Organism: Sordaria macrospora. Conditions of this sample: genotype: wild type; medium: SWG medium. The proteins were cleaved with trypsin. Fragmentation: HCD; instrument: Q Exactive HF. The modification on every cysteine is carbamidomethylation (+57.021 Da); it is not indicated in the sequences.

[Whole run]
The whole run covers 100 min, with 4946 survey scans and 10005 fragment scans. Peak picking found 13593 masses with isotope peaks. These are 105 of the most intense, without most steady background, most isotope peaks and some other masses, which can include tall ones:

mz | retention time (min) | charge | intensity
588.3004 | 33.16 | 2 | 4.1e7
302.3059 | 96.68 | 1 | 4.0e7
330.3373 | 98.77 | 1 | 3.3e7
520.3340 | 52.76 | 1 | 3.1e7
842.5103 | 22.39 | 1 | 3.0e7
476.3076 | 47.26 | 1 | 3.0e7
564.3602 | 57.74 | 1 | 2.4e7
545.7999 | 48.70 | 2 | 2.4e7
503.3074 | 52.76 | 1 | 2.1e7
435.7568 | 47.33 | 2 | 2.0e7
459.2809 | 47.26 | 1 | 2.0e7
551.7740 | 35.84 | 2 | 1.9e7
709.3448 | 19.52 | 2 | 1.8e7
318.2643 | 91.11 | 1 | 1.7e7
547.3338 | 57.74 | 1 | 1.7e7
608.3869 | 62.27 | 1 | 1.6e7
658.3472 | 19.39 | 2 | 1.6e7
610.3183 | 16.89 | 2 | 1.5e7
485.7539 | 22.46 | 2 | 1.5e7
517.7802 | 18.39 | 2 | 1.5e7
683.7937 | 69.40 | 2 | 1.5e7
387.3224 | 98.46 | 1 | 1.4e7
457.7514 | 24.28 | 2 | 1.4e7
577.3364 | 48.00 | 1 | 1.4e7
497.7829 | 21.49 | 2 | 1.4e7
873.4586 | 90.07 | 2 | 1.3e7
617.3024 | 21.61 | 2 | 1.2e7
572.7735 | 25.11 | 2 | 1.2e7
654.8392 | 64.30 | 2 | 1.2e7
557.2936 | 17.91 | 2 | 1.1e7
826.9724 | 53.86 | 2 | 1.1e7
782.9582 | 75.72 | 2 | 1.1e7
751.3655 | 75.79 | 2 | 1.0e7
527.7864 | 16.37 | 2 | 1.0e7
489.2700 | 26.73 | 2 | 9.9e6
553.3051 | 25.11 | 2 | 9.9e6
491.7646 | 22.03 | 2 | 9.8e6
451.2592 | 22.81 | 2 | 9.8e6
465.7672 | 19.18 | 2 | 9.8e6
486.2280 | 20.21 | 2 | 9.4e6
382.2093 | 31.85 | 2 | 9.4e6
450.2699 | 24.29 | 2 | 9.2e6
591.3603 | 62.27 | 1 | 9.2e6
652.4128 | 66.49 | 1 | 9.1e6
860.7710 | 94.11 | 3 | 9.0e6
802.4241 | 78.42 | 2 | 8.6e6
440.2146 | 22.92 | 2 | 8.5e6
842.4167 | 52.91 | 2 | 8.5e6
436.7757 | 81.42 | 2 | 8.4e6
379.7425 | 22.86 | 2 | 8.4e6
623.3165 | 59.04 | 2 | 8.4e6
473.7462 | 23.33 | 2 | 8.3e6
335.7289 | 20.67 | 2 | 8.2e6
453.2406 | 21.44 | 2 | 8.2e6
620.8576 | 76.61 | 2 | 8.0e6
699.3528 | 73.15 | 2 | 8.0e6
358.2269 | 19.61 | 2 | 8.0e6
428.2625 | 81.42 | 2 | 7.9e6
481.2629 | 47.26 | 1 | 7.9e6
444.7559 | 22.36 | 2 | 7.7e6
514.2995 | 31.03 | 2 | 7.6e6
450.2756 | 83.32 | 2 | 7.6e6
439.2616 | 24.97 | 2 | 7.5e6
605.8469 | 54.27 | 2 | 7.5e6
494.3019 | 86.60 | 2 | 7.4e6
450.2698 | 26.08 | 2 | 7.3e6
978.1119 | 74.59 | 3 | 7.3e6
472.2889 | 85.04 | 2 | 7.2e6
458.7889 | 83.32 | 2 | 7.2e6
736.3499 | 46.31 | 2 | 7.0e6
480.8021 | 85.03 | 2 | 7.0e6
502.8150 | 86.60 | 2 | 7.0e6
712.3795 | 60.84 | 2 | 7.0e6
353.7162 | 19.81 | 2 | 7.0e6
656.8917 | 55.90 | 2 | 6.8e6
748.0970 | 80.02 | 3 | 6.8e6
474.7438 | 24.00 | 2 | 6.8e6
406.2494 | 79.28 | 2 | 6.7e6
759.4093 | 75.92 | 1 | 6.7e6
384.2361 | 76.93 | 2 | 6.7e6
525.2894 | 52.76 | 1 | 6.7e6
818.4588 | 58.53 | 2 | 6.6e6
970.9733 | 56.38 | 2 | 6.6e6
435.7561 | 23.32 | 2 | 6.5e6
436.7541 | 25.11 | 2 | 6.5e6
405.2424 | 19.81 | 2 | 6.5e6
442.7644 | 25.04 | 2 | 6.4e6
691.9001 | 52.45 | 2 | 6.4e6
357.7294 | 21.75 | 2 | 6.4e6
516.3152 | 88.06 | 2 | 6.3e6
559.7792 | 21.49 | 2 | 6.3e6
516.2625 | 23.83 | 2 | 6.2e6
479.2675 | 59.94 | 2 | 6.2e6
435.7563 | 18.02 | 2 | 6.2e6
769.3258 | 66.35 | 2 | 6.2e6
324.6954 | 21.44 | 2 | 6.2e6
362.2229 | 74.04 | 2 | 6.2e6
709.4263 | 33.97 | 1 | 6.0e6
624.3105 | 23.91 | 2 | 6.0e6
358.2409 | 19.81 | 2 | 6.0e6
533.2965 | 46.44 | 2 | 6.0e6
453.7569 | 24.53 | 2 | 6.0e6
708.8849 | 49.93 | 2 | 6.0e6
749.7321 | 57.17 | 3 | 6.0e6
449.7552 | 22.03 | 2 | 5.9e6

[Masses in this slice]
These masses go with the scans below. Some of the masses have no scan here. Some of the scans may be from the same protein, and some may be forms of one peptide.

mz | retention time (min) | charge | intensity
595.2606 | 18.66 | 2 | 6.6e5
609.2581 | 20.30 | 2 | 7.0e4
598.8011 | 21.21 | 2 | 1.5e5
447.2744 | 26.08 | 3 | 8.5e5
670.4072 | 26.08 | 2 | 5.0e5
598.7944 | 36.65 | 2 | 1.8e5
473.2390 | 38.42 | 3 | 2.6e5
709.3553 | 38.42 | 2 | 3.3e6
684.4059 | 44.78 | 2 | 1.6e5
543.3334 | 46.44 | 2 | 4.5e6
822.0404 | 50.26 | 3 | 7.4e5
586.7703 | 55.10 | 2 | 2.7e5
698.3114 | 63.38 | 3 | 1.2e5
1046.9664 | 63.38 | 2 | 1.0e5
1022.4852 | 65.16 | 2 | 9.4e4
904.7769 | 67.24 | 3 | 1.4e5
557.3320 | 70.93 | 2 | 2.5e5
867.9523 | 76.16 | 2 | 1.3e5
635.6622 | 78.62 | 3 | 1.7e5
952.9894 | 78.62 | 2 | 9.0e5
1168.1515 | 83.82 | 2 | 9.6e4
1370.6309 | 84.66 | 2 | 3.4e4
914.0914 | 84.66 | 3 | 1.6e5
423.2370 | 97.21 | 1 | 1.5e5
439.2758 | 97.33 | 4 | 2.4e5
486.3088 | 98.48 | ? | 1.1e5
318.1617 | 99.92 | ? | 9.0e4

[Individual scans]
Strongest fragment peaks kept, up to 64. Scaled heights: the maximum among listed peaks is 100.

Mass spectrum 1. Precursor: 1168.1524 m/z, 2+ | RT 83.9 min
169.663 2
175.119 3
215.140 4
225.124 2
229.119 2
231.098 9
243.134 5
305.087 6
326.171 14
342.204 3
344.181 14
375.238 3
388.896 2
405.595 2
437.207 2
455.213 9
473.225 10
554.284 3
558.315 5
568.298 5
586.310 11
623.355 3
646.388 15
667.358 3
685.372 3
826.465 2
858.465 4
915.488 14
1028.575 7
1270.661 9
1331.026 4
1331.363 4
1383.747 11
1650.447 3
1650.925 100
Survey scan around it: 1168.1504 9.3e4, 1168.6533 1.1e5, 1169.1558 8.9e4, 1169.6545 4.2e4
Peaks accounted for: {"y1": 175.12, "a2": 215.14, "b2-H2O": 225.12, "int. TE": 231.10, "b2": 243.13, "b3-H2O": 326.17, "int. ELV": 342.20, "b3": 344.18, "y3": 375.24, "b4-H2O": 455.21, "b4": 473.23, "a5": 558.32, "b5-H2O": 568.30, "b5": 586.31, "int. PGILNQ": 623.36, "y6": 646.39, "b6-H2O": 667.36, "b6": 685.37, "y8": 858.47, "y9": 915.49, "y10": 1028.58, "y12": 1270.66, "y13": 1383.75, "y16": 1650.93}
Putative peptide: ELTELVPGILNQLGPDSLASLR (confident, 99%)
From: Nascent polypeptide-associated complex subunit beta (SMACR_02877, A0A8S8ZTW5)

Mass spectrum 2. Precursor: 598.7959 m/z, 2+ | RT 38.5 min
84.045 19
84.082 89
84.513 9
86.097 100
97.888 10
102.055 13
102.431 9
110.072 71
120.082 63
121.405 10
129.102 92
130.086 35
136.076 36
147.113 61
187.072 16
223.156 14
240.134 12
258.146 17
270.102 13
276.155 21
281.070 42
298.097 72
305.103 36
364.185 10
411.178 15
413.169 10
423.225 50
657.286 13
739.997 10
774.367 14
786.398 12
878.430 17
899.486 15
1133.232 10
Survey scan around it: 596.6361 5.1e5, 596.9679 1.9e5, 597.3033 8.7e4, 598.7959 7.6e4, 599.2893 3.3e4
Peaks accounted for: {"E-H2O immonium": 84.05, "K-NH3 immonium": 84.08, "L/I immonium": 86.10, "E immonium": 102.06, "H immonium": 110.07, "F immonium": 120.08, "y1-H2O": 129.10, "y1-NH3": 130.09, "Y immonium": 136.08, "y1": 147.11, "y2-H2O": 258.15, "a2": 270.10, "y2": 276.16, "b2": 298.10, "int. TYV": 364.19, "b3": 411.18, "y3": 423.23, "b5-H2O": 657.29, "b6": 774.37, "y6": 786.40, "y7": 899.49}
Putative peptide: CHLTYVFEK (confident, 99%)
From: Ubiquitin-like domain-containing protein (SMACR_06073, A0A8S8ZHF3)

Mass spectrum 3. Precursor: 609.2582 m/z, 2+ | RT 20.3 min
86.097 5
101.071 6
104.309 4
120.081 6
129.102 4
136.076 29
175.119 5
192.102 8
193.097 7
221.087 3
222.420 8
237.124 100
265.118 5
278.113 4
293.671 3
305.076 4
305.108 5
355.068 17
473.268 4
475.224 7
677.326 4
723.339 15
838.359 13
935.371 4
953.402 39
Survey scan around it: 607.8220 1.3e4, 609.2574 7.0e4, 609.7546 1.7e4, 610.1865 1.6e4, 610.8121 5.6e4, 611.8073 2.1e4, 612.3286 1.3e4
Peaks accounted for: {"Q immonium": 101.07, "F immonium": 120.08, "Y immonium": 136.08, "y1": 175.12, "a2": 237.12, "b2": 265.12, "y4": 475.22, "y6": 723.34, "y7": 838.36, "y8-H2O": 935.37, "y8": 953.40}
Putative peptide: TYDDTFS(+27.99)GQR (fairly confident, 85%)
From: Large ribosomal subunit protein eL24-related N-terminal domain-containing protein (SMACR_02879, A0A8S8ZWC4)

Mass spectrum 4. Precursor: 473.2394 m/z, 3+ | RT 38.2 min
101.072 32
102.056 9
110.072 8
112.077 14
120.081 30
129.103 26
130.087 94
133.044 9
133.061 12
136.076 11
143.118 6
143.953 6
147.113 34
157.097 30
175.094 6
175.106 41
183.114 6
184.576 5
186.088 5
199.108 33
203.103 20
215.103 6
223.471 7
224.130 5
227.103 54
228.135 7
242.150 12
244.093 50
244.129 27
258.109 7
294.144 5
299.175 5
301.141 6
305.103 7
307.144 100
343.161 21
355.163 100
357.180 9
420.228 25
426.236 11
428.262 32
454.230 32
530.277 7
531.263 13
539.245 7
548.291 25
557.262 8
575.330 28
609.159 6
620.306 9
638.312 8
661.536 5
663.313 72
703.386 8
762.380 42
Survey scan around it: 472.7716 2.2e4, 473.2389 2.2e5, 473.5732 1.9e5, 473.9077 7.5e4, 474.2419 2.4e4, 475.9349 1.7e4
Peaks accounted for: {"Q immonium": 101.07, "E immonium": 102.06, "y1-H2O": 129.10, "y1-NH3": 130.09, "C(cam) immonium": 133.04, "y1": 147.11, "a2": 175.11, "int. TP": 199.11, "b2": 203.10, "int. VD": 215.10, "int. PE": 227.10, "int. QV": 228.14, "int. QI": 242.15, "int. DQ": 244.09, "int. EQ": 258.11, "y2": 307.14, "int. VDQ": 343.16, "int. PEQ": 355.16, "int. EQV": 357.18, "y3": 420.23, "int. PEQV": 454.23, "y4-H2O": 530.28, "y4-NH3": 531.26, "b5-H2O": 539.25, "y4": 548.29, "b5": 557.26, "b6-H2O": 638.31, "y5": 663.31, "y6": 762.38}
Putative peptide: TTPEQVVDQICK (confident, 99%)
From: Small ribosomal subunit protein uS15 N-terminal domain-containing protein (SMACR_00420, A0A8S8ZUF8)

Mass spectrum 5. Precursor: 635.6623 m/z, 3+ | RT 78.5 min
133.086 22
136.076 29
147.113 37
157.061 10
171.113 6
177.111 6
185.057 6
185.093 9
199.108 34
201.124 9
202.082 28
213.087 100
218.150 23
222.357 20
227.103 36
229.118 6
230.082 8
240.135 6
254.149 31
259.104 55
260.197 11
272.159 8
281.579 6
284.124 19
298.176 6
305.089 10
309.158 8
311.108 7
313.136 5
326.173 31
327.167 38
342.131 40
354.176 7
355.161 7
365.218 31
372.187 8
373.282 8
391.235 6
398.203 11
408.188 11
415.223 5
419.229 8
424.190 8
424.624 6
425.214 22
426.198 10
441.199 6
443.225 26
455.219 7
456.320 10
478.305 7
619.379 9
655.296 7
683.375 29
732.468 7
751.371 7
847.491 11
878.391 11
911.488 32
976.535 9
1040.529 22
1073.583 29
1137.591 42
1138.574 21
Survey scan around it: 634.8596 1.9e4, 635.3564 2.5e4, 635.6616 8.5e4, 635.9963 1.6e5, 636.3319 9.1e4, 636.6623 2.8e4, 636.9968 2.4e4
Peaks accounted for: {"Y immonium": 136.08, "y1": 147.11, "b2-NH3": 185.06, "b2": 202.08, "b3": 259.10, "y2": 260.20, "int. APD": 284.12, "int. PDL": 326.17, "int. PED": 342.13, "b4-H2O": 354.18, "b4-NH3": 355.16, "b4": 372.19, "y3": 373.28, "int. LYM(+15.99)": 424.19, "b5-H2O": 425.21, "b5-NH3": 426.20, "b5": 443.23, "y4-CH4SO": 456.32, "y5-CH4SO": 619.38, "b7": 655.30, "y5": 683.38, "y6-CH4SO": 732.47, "b8-NH3": 751.37, "y7-CH4SO": 847.49, "y7": 911.49, "y8-CH4SO": 976.54, "y8": 1040.53, "y9-CH4SO": 1073.58, "y9": 1137.59}
Putative peptide: SNGLAPDLPEDLYM(+15.99)LIK (confident, 99%)
From: Small ribosomal subunit protein uS15 N-terminal domain-containing protein (SMACR_00420, A0A8S8ZUF8)

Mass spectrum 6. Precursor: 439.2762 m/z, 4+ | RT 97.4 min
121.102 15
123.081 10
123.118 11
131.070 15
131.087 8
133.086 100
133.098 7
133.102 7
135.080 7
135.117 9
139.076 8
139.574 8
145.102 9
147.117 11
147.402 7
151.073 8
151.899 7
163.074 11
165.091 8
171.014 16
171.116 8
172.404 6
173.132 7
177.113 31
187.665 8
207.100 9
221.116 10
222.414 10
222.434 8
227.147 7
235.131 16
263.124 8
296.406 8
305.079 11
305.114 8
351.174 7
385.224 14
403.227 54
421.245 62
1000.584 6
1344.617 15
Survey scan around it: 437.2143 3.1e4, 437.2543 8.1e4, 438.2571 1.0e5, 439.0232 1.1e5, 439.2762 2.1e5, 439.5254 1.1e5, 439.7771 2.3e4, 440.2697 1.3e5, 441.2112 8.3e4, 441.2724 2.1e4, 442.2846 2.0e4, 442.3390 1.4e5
Peaks accounted for: nothing assigned
Putative peptide: unassigned

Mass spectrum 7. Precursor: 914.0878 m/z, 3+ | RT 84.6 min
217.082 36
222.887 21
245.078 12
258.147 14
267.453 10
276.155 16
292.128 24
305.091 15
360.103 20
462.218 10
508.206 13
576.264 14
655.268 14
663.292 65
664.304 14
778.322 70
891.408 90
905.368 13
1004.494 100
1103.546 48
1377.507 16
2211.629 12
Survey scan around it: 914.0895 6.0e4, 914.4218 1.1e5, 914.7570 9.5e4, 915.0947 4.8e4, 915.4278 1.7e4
Peaks accounted for: {"b2": 217.08, "int. DE": 245.08, "y2-H2O": 258.15, "y2": 276.16, "int. YQ": 292.13, "int. DED": 360.10, "y4": 462.22, "b4": 508.21, "y5": 576.26, "b5": 655.27, "y6": 663.29, "y7": 778.32, "y8": 891.41, "b7": 905.37, "y9": 1004.49, "y10": 1103.55}
Putative peptide: TDYQFSYIDEDFLVLIDSNGEEK (confident, 99%)
From: Eukaryotic translation initiation factor 5A (SMACR_01714, A0A8S9A1U8)

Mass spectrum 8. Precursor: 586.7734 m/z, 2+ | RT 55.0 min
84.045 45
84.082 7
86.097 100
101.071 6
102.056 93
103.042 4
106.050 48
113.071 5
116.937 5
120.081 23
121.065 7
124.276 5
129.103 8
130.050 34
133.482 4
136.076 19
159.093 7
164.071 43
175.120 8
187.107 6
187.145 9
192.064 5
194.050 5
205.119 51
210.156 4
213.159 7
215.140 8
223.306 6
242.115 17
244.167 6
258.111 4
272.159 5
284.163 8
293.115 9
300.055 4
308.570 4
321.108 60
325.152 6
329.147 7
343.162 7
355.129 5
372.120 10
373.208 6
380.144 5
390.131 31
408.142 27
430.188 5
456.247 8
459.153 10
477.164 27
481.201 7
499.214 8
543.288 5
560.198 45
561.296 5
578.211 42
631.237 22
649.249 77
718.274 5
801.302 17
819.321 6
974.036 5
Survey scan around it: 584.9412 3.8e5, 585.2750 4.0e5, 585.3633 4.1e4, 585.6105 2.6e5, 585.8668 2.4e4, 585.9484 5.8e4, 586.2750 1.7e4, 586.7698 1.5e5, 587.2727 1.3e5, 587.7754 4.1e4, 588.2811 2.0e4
Peaks accounted for: {"E-H2O immonium": 84.05, "L/I immonium": 86.10, "E immonium": 102.06, "y1": 106.05, "Y immonium": 136.08, "a1": 164.07, "y2-H2O": 187.11, "int. TI-CO": 187.15, "b1": 192.06, "y2": 205.12, "int. IV": 213.16, "int. TI": 215.14, "a2": 293.12, "b2": 321.11, "int. ASTI": 373.21, "a3": 380.14, "b3-H2O": 390.13, "b3": 408.14, "b4-H2O": 477.16, "b5-H2O": 578.21, "b6-H2O": 649.25}
Putative peptide: (+27.99)-YESSTASTIVS (fairly confident, 90%)
From: Small ribosomal subunit protein uS15 N-terminal domain-containing protein (SMACR_00420, A0A8S8ZUF8)

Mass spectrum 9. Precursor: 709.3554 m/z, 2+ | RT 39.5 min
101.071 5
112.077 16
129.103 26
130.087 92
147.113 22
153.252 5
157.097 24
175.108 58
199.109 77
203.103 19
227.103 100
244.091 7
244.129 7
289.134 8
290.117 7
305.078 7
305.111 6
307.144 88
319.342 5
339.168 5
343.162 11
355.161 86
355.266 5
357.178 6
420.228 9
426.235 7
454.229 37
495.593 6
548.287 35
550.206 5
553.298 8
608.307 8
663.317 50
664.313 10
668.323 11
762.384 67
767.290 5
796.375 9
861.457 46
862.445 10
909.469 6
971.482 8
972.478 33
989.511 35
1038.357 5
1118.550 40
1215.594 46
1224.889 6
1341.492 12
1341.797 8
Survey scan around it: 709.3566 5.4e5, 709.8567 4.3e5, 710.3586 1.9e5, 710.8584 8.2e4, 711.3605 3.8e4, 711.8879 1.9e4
Same neutral mass as scan 4, in a different charge state. The peaks in common include that scan's b2, y1, y2, y3, y4, y5 and y6.
Peaks accounted for: {"Q immonium": 101.07, "y1-H2O": 129.10, "y1-NH3": 130.09, "y1": 147.11, "a2": 175.11, "int. TP": 199.11, "b2": 203.10, "int. PE": 227.10, "int. DQ": 244.09, "y2-H2O": 289.13, "y2-NH3": 290.12, "y2": 307.14, "int. EQV-H2O": 339.17, "int. VDQ": 343.16, "int. PEQ": 355.16, "int. EQV": 357.18, "y3": 420.23, "int. PEQV": 454.23, "y4": 548.29, "int. PEQVV": 553.30, "y10++": 608.31, "y5": 663.32, "int. PEQVVD": 668.32, "y6": 762.38, "y7": 861.46, "y8-NH3": 972.48, "y8": 989.51, "y9": 1118.55, "y10": 1215.59}
Putative peptide: TTPEQVVDQICK (confident, 99%)
From: Small ribosomal subunit protein uS15 N-terminal domain-containing protein (SMACR_00420, A0A8S8ZUF8)

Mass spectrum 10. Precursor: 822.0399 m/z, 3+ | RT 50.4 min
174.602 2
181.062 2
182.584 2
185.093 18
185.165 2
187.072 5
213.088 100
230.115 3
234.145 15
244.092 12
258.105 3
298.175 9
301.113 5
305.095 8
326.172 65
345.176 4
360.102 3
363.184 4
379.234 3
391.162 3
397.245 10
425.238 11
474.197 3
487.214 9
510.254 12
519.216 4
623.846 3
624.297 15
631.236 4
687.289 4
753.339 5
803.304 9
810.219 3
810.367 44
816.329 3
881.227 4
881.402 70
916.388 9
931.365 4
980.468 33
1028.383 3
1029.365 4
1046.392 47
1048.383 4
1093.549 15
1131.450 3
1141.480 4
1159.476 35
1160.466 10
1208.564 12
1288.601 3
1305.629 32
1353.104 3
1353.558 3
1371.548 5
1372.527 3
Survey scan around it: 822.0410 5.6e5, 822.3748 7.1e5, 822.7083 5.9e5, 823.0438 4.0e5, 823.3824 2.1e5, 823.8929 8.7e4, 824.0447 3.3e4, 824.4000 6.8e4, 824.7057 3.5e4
Peaks accounted for: {"int. PD-CO": 185.09, "int. DA": 187.07, "int. PD": 213.09, "y2": 234.15, "b2": 244.09, "int. GEN": 301.11, "int. DIP": 326.17, "y3-H2O": 345.18, "int. EDD": 360.10, "y3": 363.18, "int. ENF": 391.16, "int. PDLV": 425.24, "b4": 487.21, "y4": 510.25, "y5": 624.30, "b6": 687.29, "y6": 753.34, "y7": 810.37, "b7": 816.33, "y8": 881.40, "b8": 931.37, "y9": 980.47, "b9-H2O": 1028.38, "b9-NH3": 1029.37, "b9": 1046.39, "y10": 1093.55, "b10-H2O": 1141.48, "b10": 1159.48, "y11": 1208.56, "y12-NH3": 1288.60, "y12": 1305.63, "b12-H2O": 1353.56, "b12": 1371.55}
Putative peptide: NEKDAEEDDIPDLVAGENFESK (confident, 99%)
From: Nascent polypeptide-associated complex subunit beta (SMACR_02877, A0A8S8ZTW5)

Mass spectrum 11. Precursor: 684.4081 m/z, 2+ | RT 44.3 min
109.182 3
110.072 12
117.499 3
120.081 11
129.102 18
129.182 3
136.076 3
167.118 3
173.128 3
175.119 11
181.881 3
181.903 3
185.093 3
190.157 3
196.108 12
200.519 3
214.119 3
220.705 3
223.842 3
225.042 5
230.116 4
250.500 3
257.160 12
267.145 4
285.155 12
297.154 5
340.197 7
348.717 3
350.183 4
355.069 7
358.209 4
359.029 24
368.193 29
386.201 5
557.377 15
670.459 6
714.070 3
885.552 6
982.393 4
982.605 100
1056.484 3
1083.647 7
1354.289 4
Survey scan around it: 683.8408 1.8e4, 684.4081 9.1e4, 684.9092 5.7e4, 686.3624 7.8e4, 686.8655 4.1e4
Peaks accounted for: {"a1": 129.10, "y1": 175.12, "int. PS": 185.09, "b2-H2O": 196.11, "b2": 214.12, "a3": 257.16, "b3-H2O": 267.15, "b3": 285.16, "a4": 358.21, "b4-H2O": 368.19, "b4": 386.20, "y5": 557.38, "y6": 670.46, "y8": 885.55, "y9": 982.61, "y10": 1083.65}
Putative peptide: (+27.99)-KGATPSQIGVILR (tentative, 45%); else K(+27.99)GATPSQIGVILR (doubtful, 10%)
The doubt is over which residue is modified.
From: Small ribosomal subunit protein uS15 N-terminal domain-containing protein (SMACR_00420, A0A8S8ZUF8), if the peptide is right

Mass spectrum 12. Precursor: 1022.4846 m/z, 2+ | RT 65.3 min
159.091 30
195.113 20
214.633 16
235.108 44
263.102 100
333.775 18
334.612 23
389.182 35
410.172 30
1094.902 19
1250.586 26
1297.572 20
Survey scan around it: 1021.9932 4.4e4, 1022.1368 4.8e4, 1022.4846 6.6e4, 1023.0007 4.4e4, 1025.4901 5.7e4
Peaks accounted for: {"a2": 235.11, "b2": 263.10, "b3": 410.17, "y12": 1250.59}
Putative peptide: DFFVGVQ(+0.98)TAM(+15.99)GEEAAIDVK (tentative, 40%); else DFFVGVQTAM(+15.99)GEEAAIDVK at M+1 (doubtful, 20%)
The 1 Da shift has two readings: isotope or deamidation.
From: Eukaryotic translation initiation factor 5A (SMACR_01714, A0A8S9A1U8), if the peptide is right

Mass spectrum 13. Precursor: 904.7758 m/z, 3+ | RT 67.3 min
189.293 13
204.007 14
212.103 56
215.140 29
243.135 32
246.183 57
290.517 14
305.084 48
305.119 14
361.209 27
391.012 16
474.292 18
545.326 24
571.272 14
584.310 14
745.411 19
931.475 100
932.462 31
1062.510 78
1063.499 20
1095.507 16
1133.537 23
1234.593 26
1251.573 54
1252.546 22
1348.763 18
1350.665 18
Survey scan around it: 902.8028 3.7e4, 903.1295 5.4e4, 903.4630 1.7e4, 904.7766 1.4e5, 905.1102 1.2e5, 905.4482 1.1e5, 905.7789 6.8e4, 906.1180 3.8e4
Peaks accounted for: {"a2": 215.14, "b2": 243.14, "y2": 246.18, "y3": 361.21, "y4": 474.29, "y5": 545.33, "y7": 745.41, "y9": 931.48, "y10": 1062.51, "b9": 1095.51, "y11": 1133.54, "y12": 1234.59, "b11": 1251.57, "b12": 1350.67}
Putative peptide: LEEEGKDFFVGVQTAMGEEAAIDVK (confident, 99%)
From: Eukaryotic translation initiation factor 5A (SMACR_01714, A0A8S9A1U8)

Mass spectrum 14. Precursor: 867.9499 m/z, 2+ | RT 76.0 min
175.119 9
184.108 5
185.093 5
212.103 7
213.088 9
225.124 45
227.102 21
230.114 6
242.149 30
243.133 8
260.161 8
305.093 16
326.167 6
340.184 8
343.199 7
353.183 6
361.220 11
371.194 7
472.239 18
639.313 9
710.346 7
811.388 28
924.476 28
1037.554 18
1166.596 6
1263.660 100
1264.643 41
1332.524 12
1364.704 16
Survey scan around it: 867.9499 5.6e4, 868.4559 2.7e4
Peaks accounted for: {"y1": 175.12, "int. QT-H2O": 212.10, "b2-H2O": 225.12, "int. PE": 227.10, "int. QT": 230.11, "int. LQ": 242.15, "b2": 243.13, "int. PEI": 340.18, "a3": 343.20, "b3-H2O": 353.18, "y3": 361.22, "b3": 371.19, "b4": 472.24, "y5": 639.31, "y6": 710.35, "y7": 811.39, "y8": 924.48, "y9": 1037.55, "y10": 1166.60, "y11": 1263.66, "y12": 1364.70}
Putative peptide: (+42.01)-SLQTPEILTAYDSVR (confident, 99%)
From: ADF-H domain-containing protein (SMACR_08512, A0A8S8ZV28)

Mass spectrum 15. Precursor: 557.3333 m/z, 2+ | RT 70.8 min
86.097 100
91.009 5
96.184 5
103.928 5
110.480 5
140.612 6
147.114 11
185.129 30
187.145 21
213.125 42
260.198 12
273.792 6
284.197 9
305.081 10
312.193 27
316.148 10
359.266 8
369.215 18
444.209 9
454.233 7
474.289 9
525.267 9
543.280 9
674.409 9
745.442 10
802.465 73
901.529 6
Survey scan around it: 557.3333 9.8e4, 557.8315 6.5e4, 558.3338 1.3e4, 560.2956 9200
Peaks accounted for: {"L/I immonium": 86.10, "y1": 147.11, "a2": 185.13, "b2": 213.13, "y2": 260.20, "a3": 284.20, "b3": 312.19, "y3": 359.27, "b4": 369.22, "y4": 474.29, "y6": 674.41, "y7": 745.44, "y8": 802.47, "y9": 901.53}
Putative peptide: (+27.99)-AIVGASLDVIK (fairly confident, 90%)
From: Large ribosomal subunit protein eL24-related N-terminal domain-containing protein (SMACR_02879, A0A8S8ZWC4)

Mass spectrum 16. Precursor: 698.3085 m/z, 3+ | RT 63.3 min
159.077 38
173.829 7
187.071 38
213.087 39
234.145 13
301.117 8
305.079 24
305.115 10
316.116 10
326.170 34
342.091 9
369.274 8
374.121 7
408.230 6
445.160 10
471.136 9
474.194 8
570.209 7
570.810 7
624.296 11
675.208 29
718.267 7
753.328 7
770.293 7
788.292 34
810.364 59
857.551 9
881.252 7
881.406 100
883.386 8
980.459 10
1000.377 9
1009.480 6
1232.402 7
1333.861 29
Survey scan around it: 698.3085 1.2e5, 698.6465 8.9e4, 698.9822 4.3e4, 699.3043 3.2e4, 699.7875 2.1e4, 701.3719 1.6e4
Against scan 10, the neutral mass is about 371.19 Da lighter. The peaks in common include that scan's y2, y5, y6, y7, y8 and y9. Shifted by that mass: that scan's b9 to 675.21 (b6 here), b10 to 788.29 (b7 here).
Peaks accounted for: {"a2": 159.08, "b2": 187.07, "int. PD": 213.09, "y2": 234.15, "int. GEN": 301.12, "b3": 316.12, "int. DIP": 326.17, "int. EED": 374.12, "b4": 445.16, "y5": 624.30, "b6": 675.21, "y6": 753.33, "b7-H2O": 770.29, "b7": 788.29, "y7": 810.36, "y8": 881.41, "y9": 980.46, "b9": 1000.38}
Putative peptide: DAEEDDIPDLVAGENFESK (fairly confident, 90%)
From: Nascent polypeptide-associated complex subunit beta (SMACR_02877, A0A8S8ZTW5)

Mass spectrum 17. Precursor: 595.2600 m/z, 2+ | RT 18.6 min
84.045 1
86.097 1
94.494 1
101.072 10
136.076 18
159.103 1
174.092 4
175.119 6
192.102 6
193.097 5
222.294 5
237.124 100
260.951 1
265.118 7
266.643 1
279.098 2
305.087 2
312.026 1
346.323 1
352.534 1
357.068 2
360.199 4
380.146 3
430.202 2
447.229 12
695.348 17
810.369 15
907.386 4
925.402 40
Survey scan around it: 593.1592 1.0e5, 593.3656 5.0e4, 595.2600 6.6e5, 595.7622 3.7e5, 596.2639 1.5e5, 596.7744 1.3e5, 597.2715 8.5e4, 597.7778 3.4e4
Against scan 3, the neutral mass is about 28.00 Da lighter. Shared peaks include that scan's b2 and y1. Shifted by that mass: that scan's y4 to 447.23, y6 to 695.35, y7 to 810.37, y8 to 925.40.
Peaks accounted for: {"Q-NH3 immonium": 84.05, "Q immonium": 101.07, "Y immonium": 136.08, "y1": 175.12, "a2": 237.12, "b2": 265.12, "int. YD": 279.10, "y3": 360.20, "b3": 380.15, "y4-NH3": 430.20, "y4": 447.23, "y6": 695.35, "y7": 810.37, "y8-H2O": 907.39, "y8": 925.40}
Putative peptide: TYDDTFSGQR (confident, 99%)
From: Large ribosomal subunit protein eL24-related N-terminal domain-containing protein (SMACR_02879, A0A8S8ZWC4)

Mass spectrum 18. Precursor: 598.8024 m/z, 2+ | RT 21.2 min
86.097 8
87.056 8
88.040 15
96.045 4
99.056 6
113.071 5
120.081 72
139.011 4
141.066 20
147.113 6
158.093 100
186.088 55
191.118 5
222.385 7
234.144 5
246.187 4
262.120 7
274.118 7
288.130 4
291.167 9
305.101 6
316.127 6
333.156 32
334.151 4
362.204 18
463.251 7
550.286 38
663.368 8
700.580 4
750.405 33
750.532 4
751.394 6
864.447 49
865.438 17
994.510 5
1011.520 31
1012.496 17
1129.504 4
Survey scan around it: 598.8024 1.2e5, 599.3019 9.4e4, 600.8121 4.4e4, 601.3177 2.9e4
Peaks accounted for: {"L/I immonium": 86.10, "a1": 87.06, "F immonium": 120.08, "y1": 147.11, "a2": 158.09, "b2": 186.09, "y2": 234.14, "int. FN": 262.12, "y3": 291.17, "b3-NH3": 316.13, "b3": 333.16, "y4": 362.20, "y5": 463.25, "y6": 550.29, "y7": 663.37, "y8": 750.41, "y9": 864.45, "y10": 1011.52}
Putative peptide: NAFNSLSTAGSK (confident, 99%)
From: Nascent polypeptide-associated complex subunit alpha-like UBA domain-containing protein (SMACR_04835, A0A8S8ZVA1)

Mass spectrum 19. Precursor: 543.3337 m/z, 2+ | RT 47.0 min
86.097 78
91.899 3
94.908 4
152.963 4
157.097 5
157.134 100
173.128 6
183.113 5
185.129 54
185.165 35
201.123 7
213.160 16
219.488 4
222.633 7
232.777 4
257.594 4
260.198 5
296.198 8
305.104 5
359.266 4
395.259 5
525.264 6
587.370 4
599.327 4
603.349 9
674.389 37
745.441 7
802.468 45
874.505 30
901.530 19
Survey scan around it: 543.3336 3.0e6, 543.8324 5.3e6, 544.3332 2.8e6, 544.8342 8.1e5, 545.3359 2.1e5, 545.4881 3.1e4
Relative to scan 15, this peptide measures about 28.00 Da lighter. Recurring here: that scan's y2, y3, y7, y8 and y9. Shifted by that mass: scan 15's b2 to 185.13.
Peaks accounted for: {"L/I immonium": 86.10, "int. VG": 157.10, "a2": 157.13, "int. SL-CO": 173.13, "int. SL-H2O": 183.11, "b2": 185.13, "int. IV-CO": 185.17, "int. SL": 201.12, "int. IV": 213.16, "y2": 260.20, "y3": 359.27, "y5": 587.37, "y7": 745.44, "y8": 802.47, "y9": 901.53}
Putative peptide: AIVGASLDVIK (confident, 99%)
From: Large ribosomal subunit protein eL24-related N-terminal domain-containing protein (SMACR_02879, A0A8S8ZWC4)

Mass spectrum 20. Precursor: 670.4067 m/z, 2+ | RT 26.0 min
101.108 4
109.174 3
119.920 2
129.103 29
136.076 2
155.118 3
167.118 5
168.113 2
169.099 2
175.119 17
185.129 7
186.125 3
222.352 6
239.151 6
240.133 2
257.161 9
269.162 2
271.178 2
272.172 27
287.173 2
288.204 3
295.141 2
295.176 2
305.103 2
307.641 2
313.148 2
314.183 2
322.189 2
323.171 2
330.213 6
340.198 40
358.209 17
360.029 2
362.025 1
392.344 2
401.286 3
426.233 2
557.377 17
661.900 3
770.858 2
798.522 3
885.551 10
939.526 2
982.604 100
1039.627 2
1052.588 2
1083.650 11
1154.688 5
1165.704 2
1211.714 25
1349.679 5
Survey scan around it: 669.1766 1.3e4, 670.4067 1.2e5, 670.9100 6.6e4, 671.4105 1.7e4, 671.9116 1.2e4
Peaks accounted for: {"a1": 101.11, "b2-H2O": 168.11, "b2-NH3": 169.10, "y1": 175.12, "b2": 186.13, "b3-H2O": 239.15, "b3-NH3": 240.13, "b3": 257.16, "y2-NH3": 271.18, "y2": 288.20, "a4": 330.21, "b4-H2O": 340.20, "b4": 358.21, "y3": 401.29, "int. PSQI": 426.23, "y5": 557.38, "precursor-NH3++": 661.90, "y7": 798.52, "y8": 885.55, "b10": 939.53, "y9": 982.60, "y10": 1083.65, "y11": 1154.69, "b12": 1165.70, "y12": 1211.71}
Putative peptide: KGATPSQIGVILR (confident, 99%)
From: Small ribosomal subunit protein uS15 N-terminal domain-containing protein (SMACR_00420, A0A8S8ZUF8)

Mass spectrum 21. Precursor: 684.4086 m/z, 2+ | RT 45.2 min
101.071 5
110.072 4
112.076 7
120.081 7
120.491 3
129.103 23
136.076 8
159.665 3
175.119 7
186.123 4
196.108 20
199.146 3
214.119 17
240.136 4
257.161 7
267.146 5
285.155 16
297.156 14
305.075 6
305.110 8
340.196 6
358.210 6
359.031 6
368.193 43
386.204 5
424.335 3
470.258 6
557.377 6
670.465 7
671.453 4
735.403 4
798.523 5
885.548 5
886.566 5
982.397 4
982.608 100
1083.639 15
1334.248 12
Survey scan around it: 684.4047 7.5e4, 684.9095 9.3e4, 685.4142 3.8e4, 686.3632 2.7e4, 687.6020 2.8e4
Against scan 20, this peptide measures about 28.00 Da heavier. Recurring here: that scan's y1, y5, y7, y8, y9 and y10. Shifted by that mass: that scan's b4 to 386.20.
Peaks accounted for: {"Q immonium": 101.07, "a1": 129.10, "y1": 175.12, "a2": 186.12, "b2-H2O": 196.11, "b2": 214.12, "a3": 257.16, "b3-H2O": 267.15, "b3": 285.16, "a4": 358.21, "b4-H2O": 368.19, "b4": 386.20, "y5": 557.38, "y6": 670.47, "y7": 798.52, "y8": 885.55, "y9": 982.61, "y10": 1083.64}
Putative peptide: (+27.99)-KGATPSQIGVILR (tentative, 55%); else K(+27.99)GATPSQIGVILR (doubtful, 5%)
The doubt is over which residue is modified.
From: Small ribosomal subunit protein uS15 N-terminal domain-containing protein (SMACR_00420, A0A8S8ZUF8), if the peptide is right

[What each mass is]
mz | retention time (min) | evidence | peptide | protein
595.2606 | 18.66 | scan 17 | TYDDTFSGQR | Large ribosomal subunit protein eL24-related N-terminal domain-containing protein (A0A8S8ZWC4)
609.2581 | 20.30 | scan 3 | TYDDTFS(+27.99)GQR | Large ribosomal subunit protein eL24-related N-terminal domain-containing protein (A0A8S8ZWC4)
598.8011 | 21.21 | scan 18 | NAFNSLSTAGSK | Nascent polypeptide-associated complex subunit alpha-like UBA domain-containing protein (A0A8S8ZVA1)
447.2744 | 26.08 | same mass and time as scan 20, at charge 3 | KGATPSQIGVILR | Small ribosomal subunit protein uS15 N-terminal domain-containing protein (A0A8S8ZUF8)
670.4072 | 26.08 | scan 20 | KGATPSQIGVILR | Small ribosomal subunit protein uS15 N-terminal domain-containing protein (A0A8S8ZUF8)
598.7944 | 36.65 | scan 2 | CHLTYVFEK | Ubiquitin-like domain-containing protein (A0A8S8ZHF3)
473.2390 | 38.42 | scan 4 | TTPEQVVDQICK | Small ribosomal subunit protein uS15 N-terminal domain-containing protein (A0A8S8ZUF8)
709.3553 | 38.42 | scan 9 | TTPEQVVDQICK | Small ribosomal subunit protein uS15 N-terminal domain-containing protein (A0A8S8ZUF8)
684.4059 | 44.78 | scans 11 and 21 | (+27.99)-KGATPSQIGVILR (uncertain) | Small ribosomal subunit protein uS15 N-terminal domain-containing protein (A0A8S8ZUF8), if the peptide is right
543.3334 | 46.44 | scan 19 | AIVGASLDVIK | Large ribosomal subunit protein eL24-related N-terminal domain-containing protein (A0A8S8ZWC4)
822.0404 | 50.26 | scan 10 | NEKDAEEDDIPDLVAGENFESK | Nascent polypeptide-associated complex subunit beta (A0A8S8ZTW5)
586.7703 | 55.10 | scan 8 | (+27.99)-YESSTASTIVS | Small ribosomal subunit protein uS15 N-terminal domain-containing protein (A0A8S8ZUF8)
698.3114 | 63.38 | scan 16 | DAEEDDIPDLVAGENFESK | Nascent polypeptide-associated complex subunit beta (A0A8S8ZTW5)
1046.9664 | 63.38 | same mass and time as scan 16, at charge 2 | DAEEDDIPDLVAGENFESK | Nascent polypeptide-associated complex subunit beta (A0A8S8ZTW5)
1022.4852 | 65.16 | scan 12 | DFFVGVQ(+0.98)TAM(+15.99)GEEAAIDVK (only a guess) | Eukaryotic translation initiation factor 5A (A0A8S9A1U8), if the peptide is right
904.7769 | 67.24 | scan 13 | LEEEGKDFFVGVQTAMGEEAAIDVK | Eukaryotic translation initiation factor 5A (A0A8S9A1U8)
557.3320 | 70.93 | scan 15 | (+27.99)-AIVGASLDVIK | Large ribosomal subunit protein eL24-related N-terminal domain-containing protein (A0A8S8ZWC4)
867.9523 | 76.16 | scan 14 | (+42.01)-SLQTPEILTAYDSVR | ADF-H domain-containing protein (A0A8S8ZV28)
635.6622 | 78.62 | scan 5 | SNGLAPDLPEDLYM(+15.99)LIK | Small ribosomal subunit protein uS15 N-terminal domain-containing protein (A0A8S8ZUF8)
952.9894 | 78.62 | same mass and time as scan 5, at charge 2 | SNGLAPDLPEDLYM(+15.99)LIK | Small ribosomal subunit protein uS15 N-terminal domain-containing protein (A0A8S8ZUF8)
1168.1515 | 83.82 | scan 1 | ELTELVPGILNQLGPDSLASLR | Nascent polypeptide-associated complex subunit beta (A0A8S8ZTW5)
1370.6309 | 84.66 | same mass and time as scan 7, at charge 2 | TDYQFSYIDEDFLVLIDSNGEEK | Eukaryotic translation initiation factor 5A (A0A8S9A1U8)
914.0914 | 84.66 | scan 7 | TDYQFSYIDEDFLVLIDSNGEEK | Eukaryotic translation initiation factor 5A (A0A8S9A1U8)
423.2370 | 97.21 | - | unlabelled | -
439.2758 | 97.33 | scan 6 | unlabelled | -
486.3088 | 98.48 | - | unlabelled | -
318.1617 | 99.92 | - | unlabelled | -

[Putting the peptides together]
- Scans 1, 10 and 16: 3 peptides of Nascent polypeptide-associated complex subunit beta (SMACR_02877, A0A8S8ZTW5). These scans cover residues 100-121 and 133-154 of its 156 residues.
- Scans 3, 15, 17 and 19: 2 peptides of Large ribosomal subunit protein eL24-related N-terminal domain-containing protein (SMACR_02879, A0A8S8ZWC4). These scans cover residues 3-12 and 81-91 of its 156 residues.
- Scans 4, 5, 8, 9 and 20: 4 peptides of Small ribosomal subunit protein uS15 N-terminal domain-containing protein (SMACR_00420, A0A8S8ZUF8). These scans cover residues 28-39, 43-55, 77-93 and 141-151 of its 151 residues. Scans 11 and 21 may belong here too.
- Scans 7 and 13: 2 peptides of Eukaryotic translation initiation factor 5A (SMACR_01714, A0A8S9A1U8). These scans cover residues 94-116 and 133-157 of its 163 residues. Scan 12 may belong here too.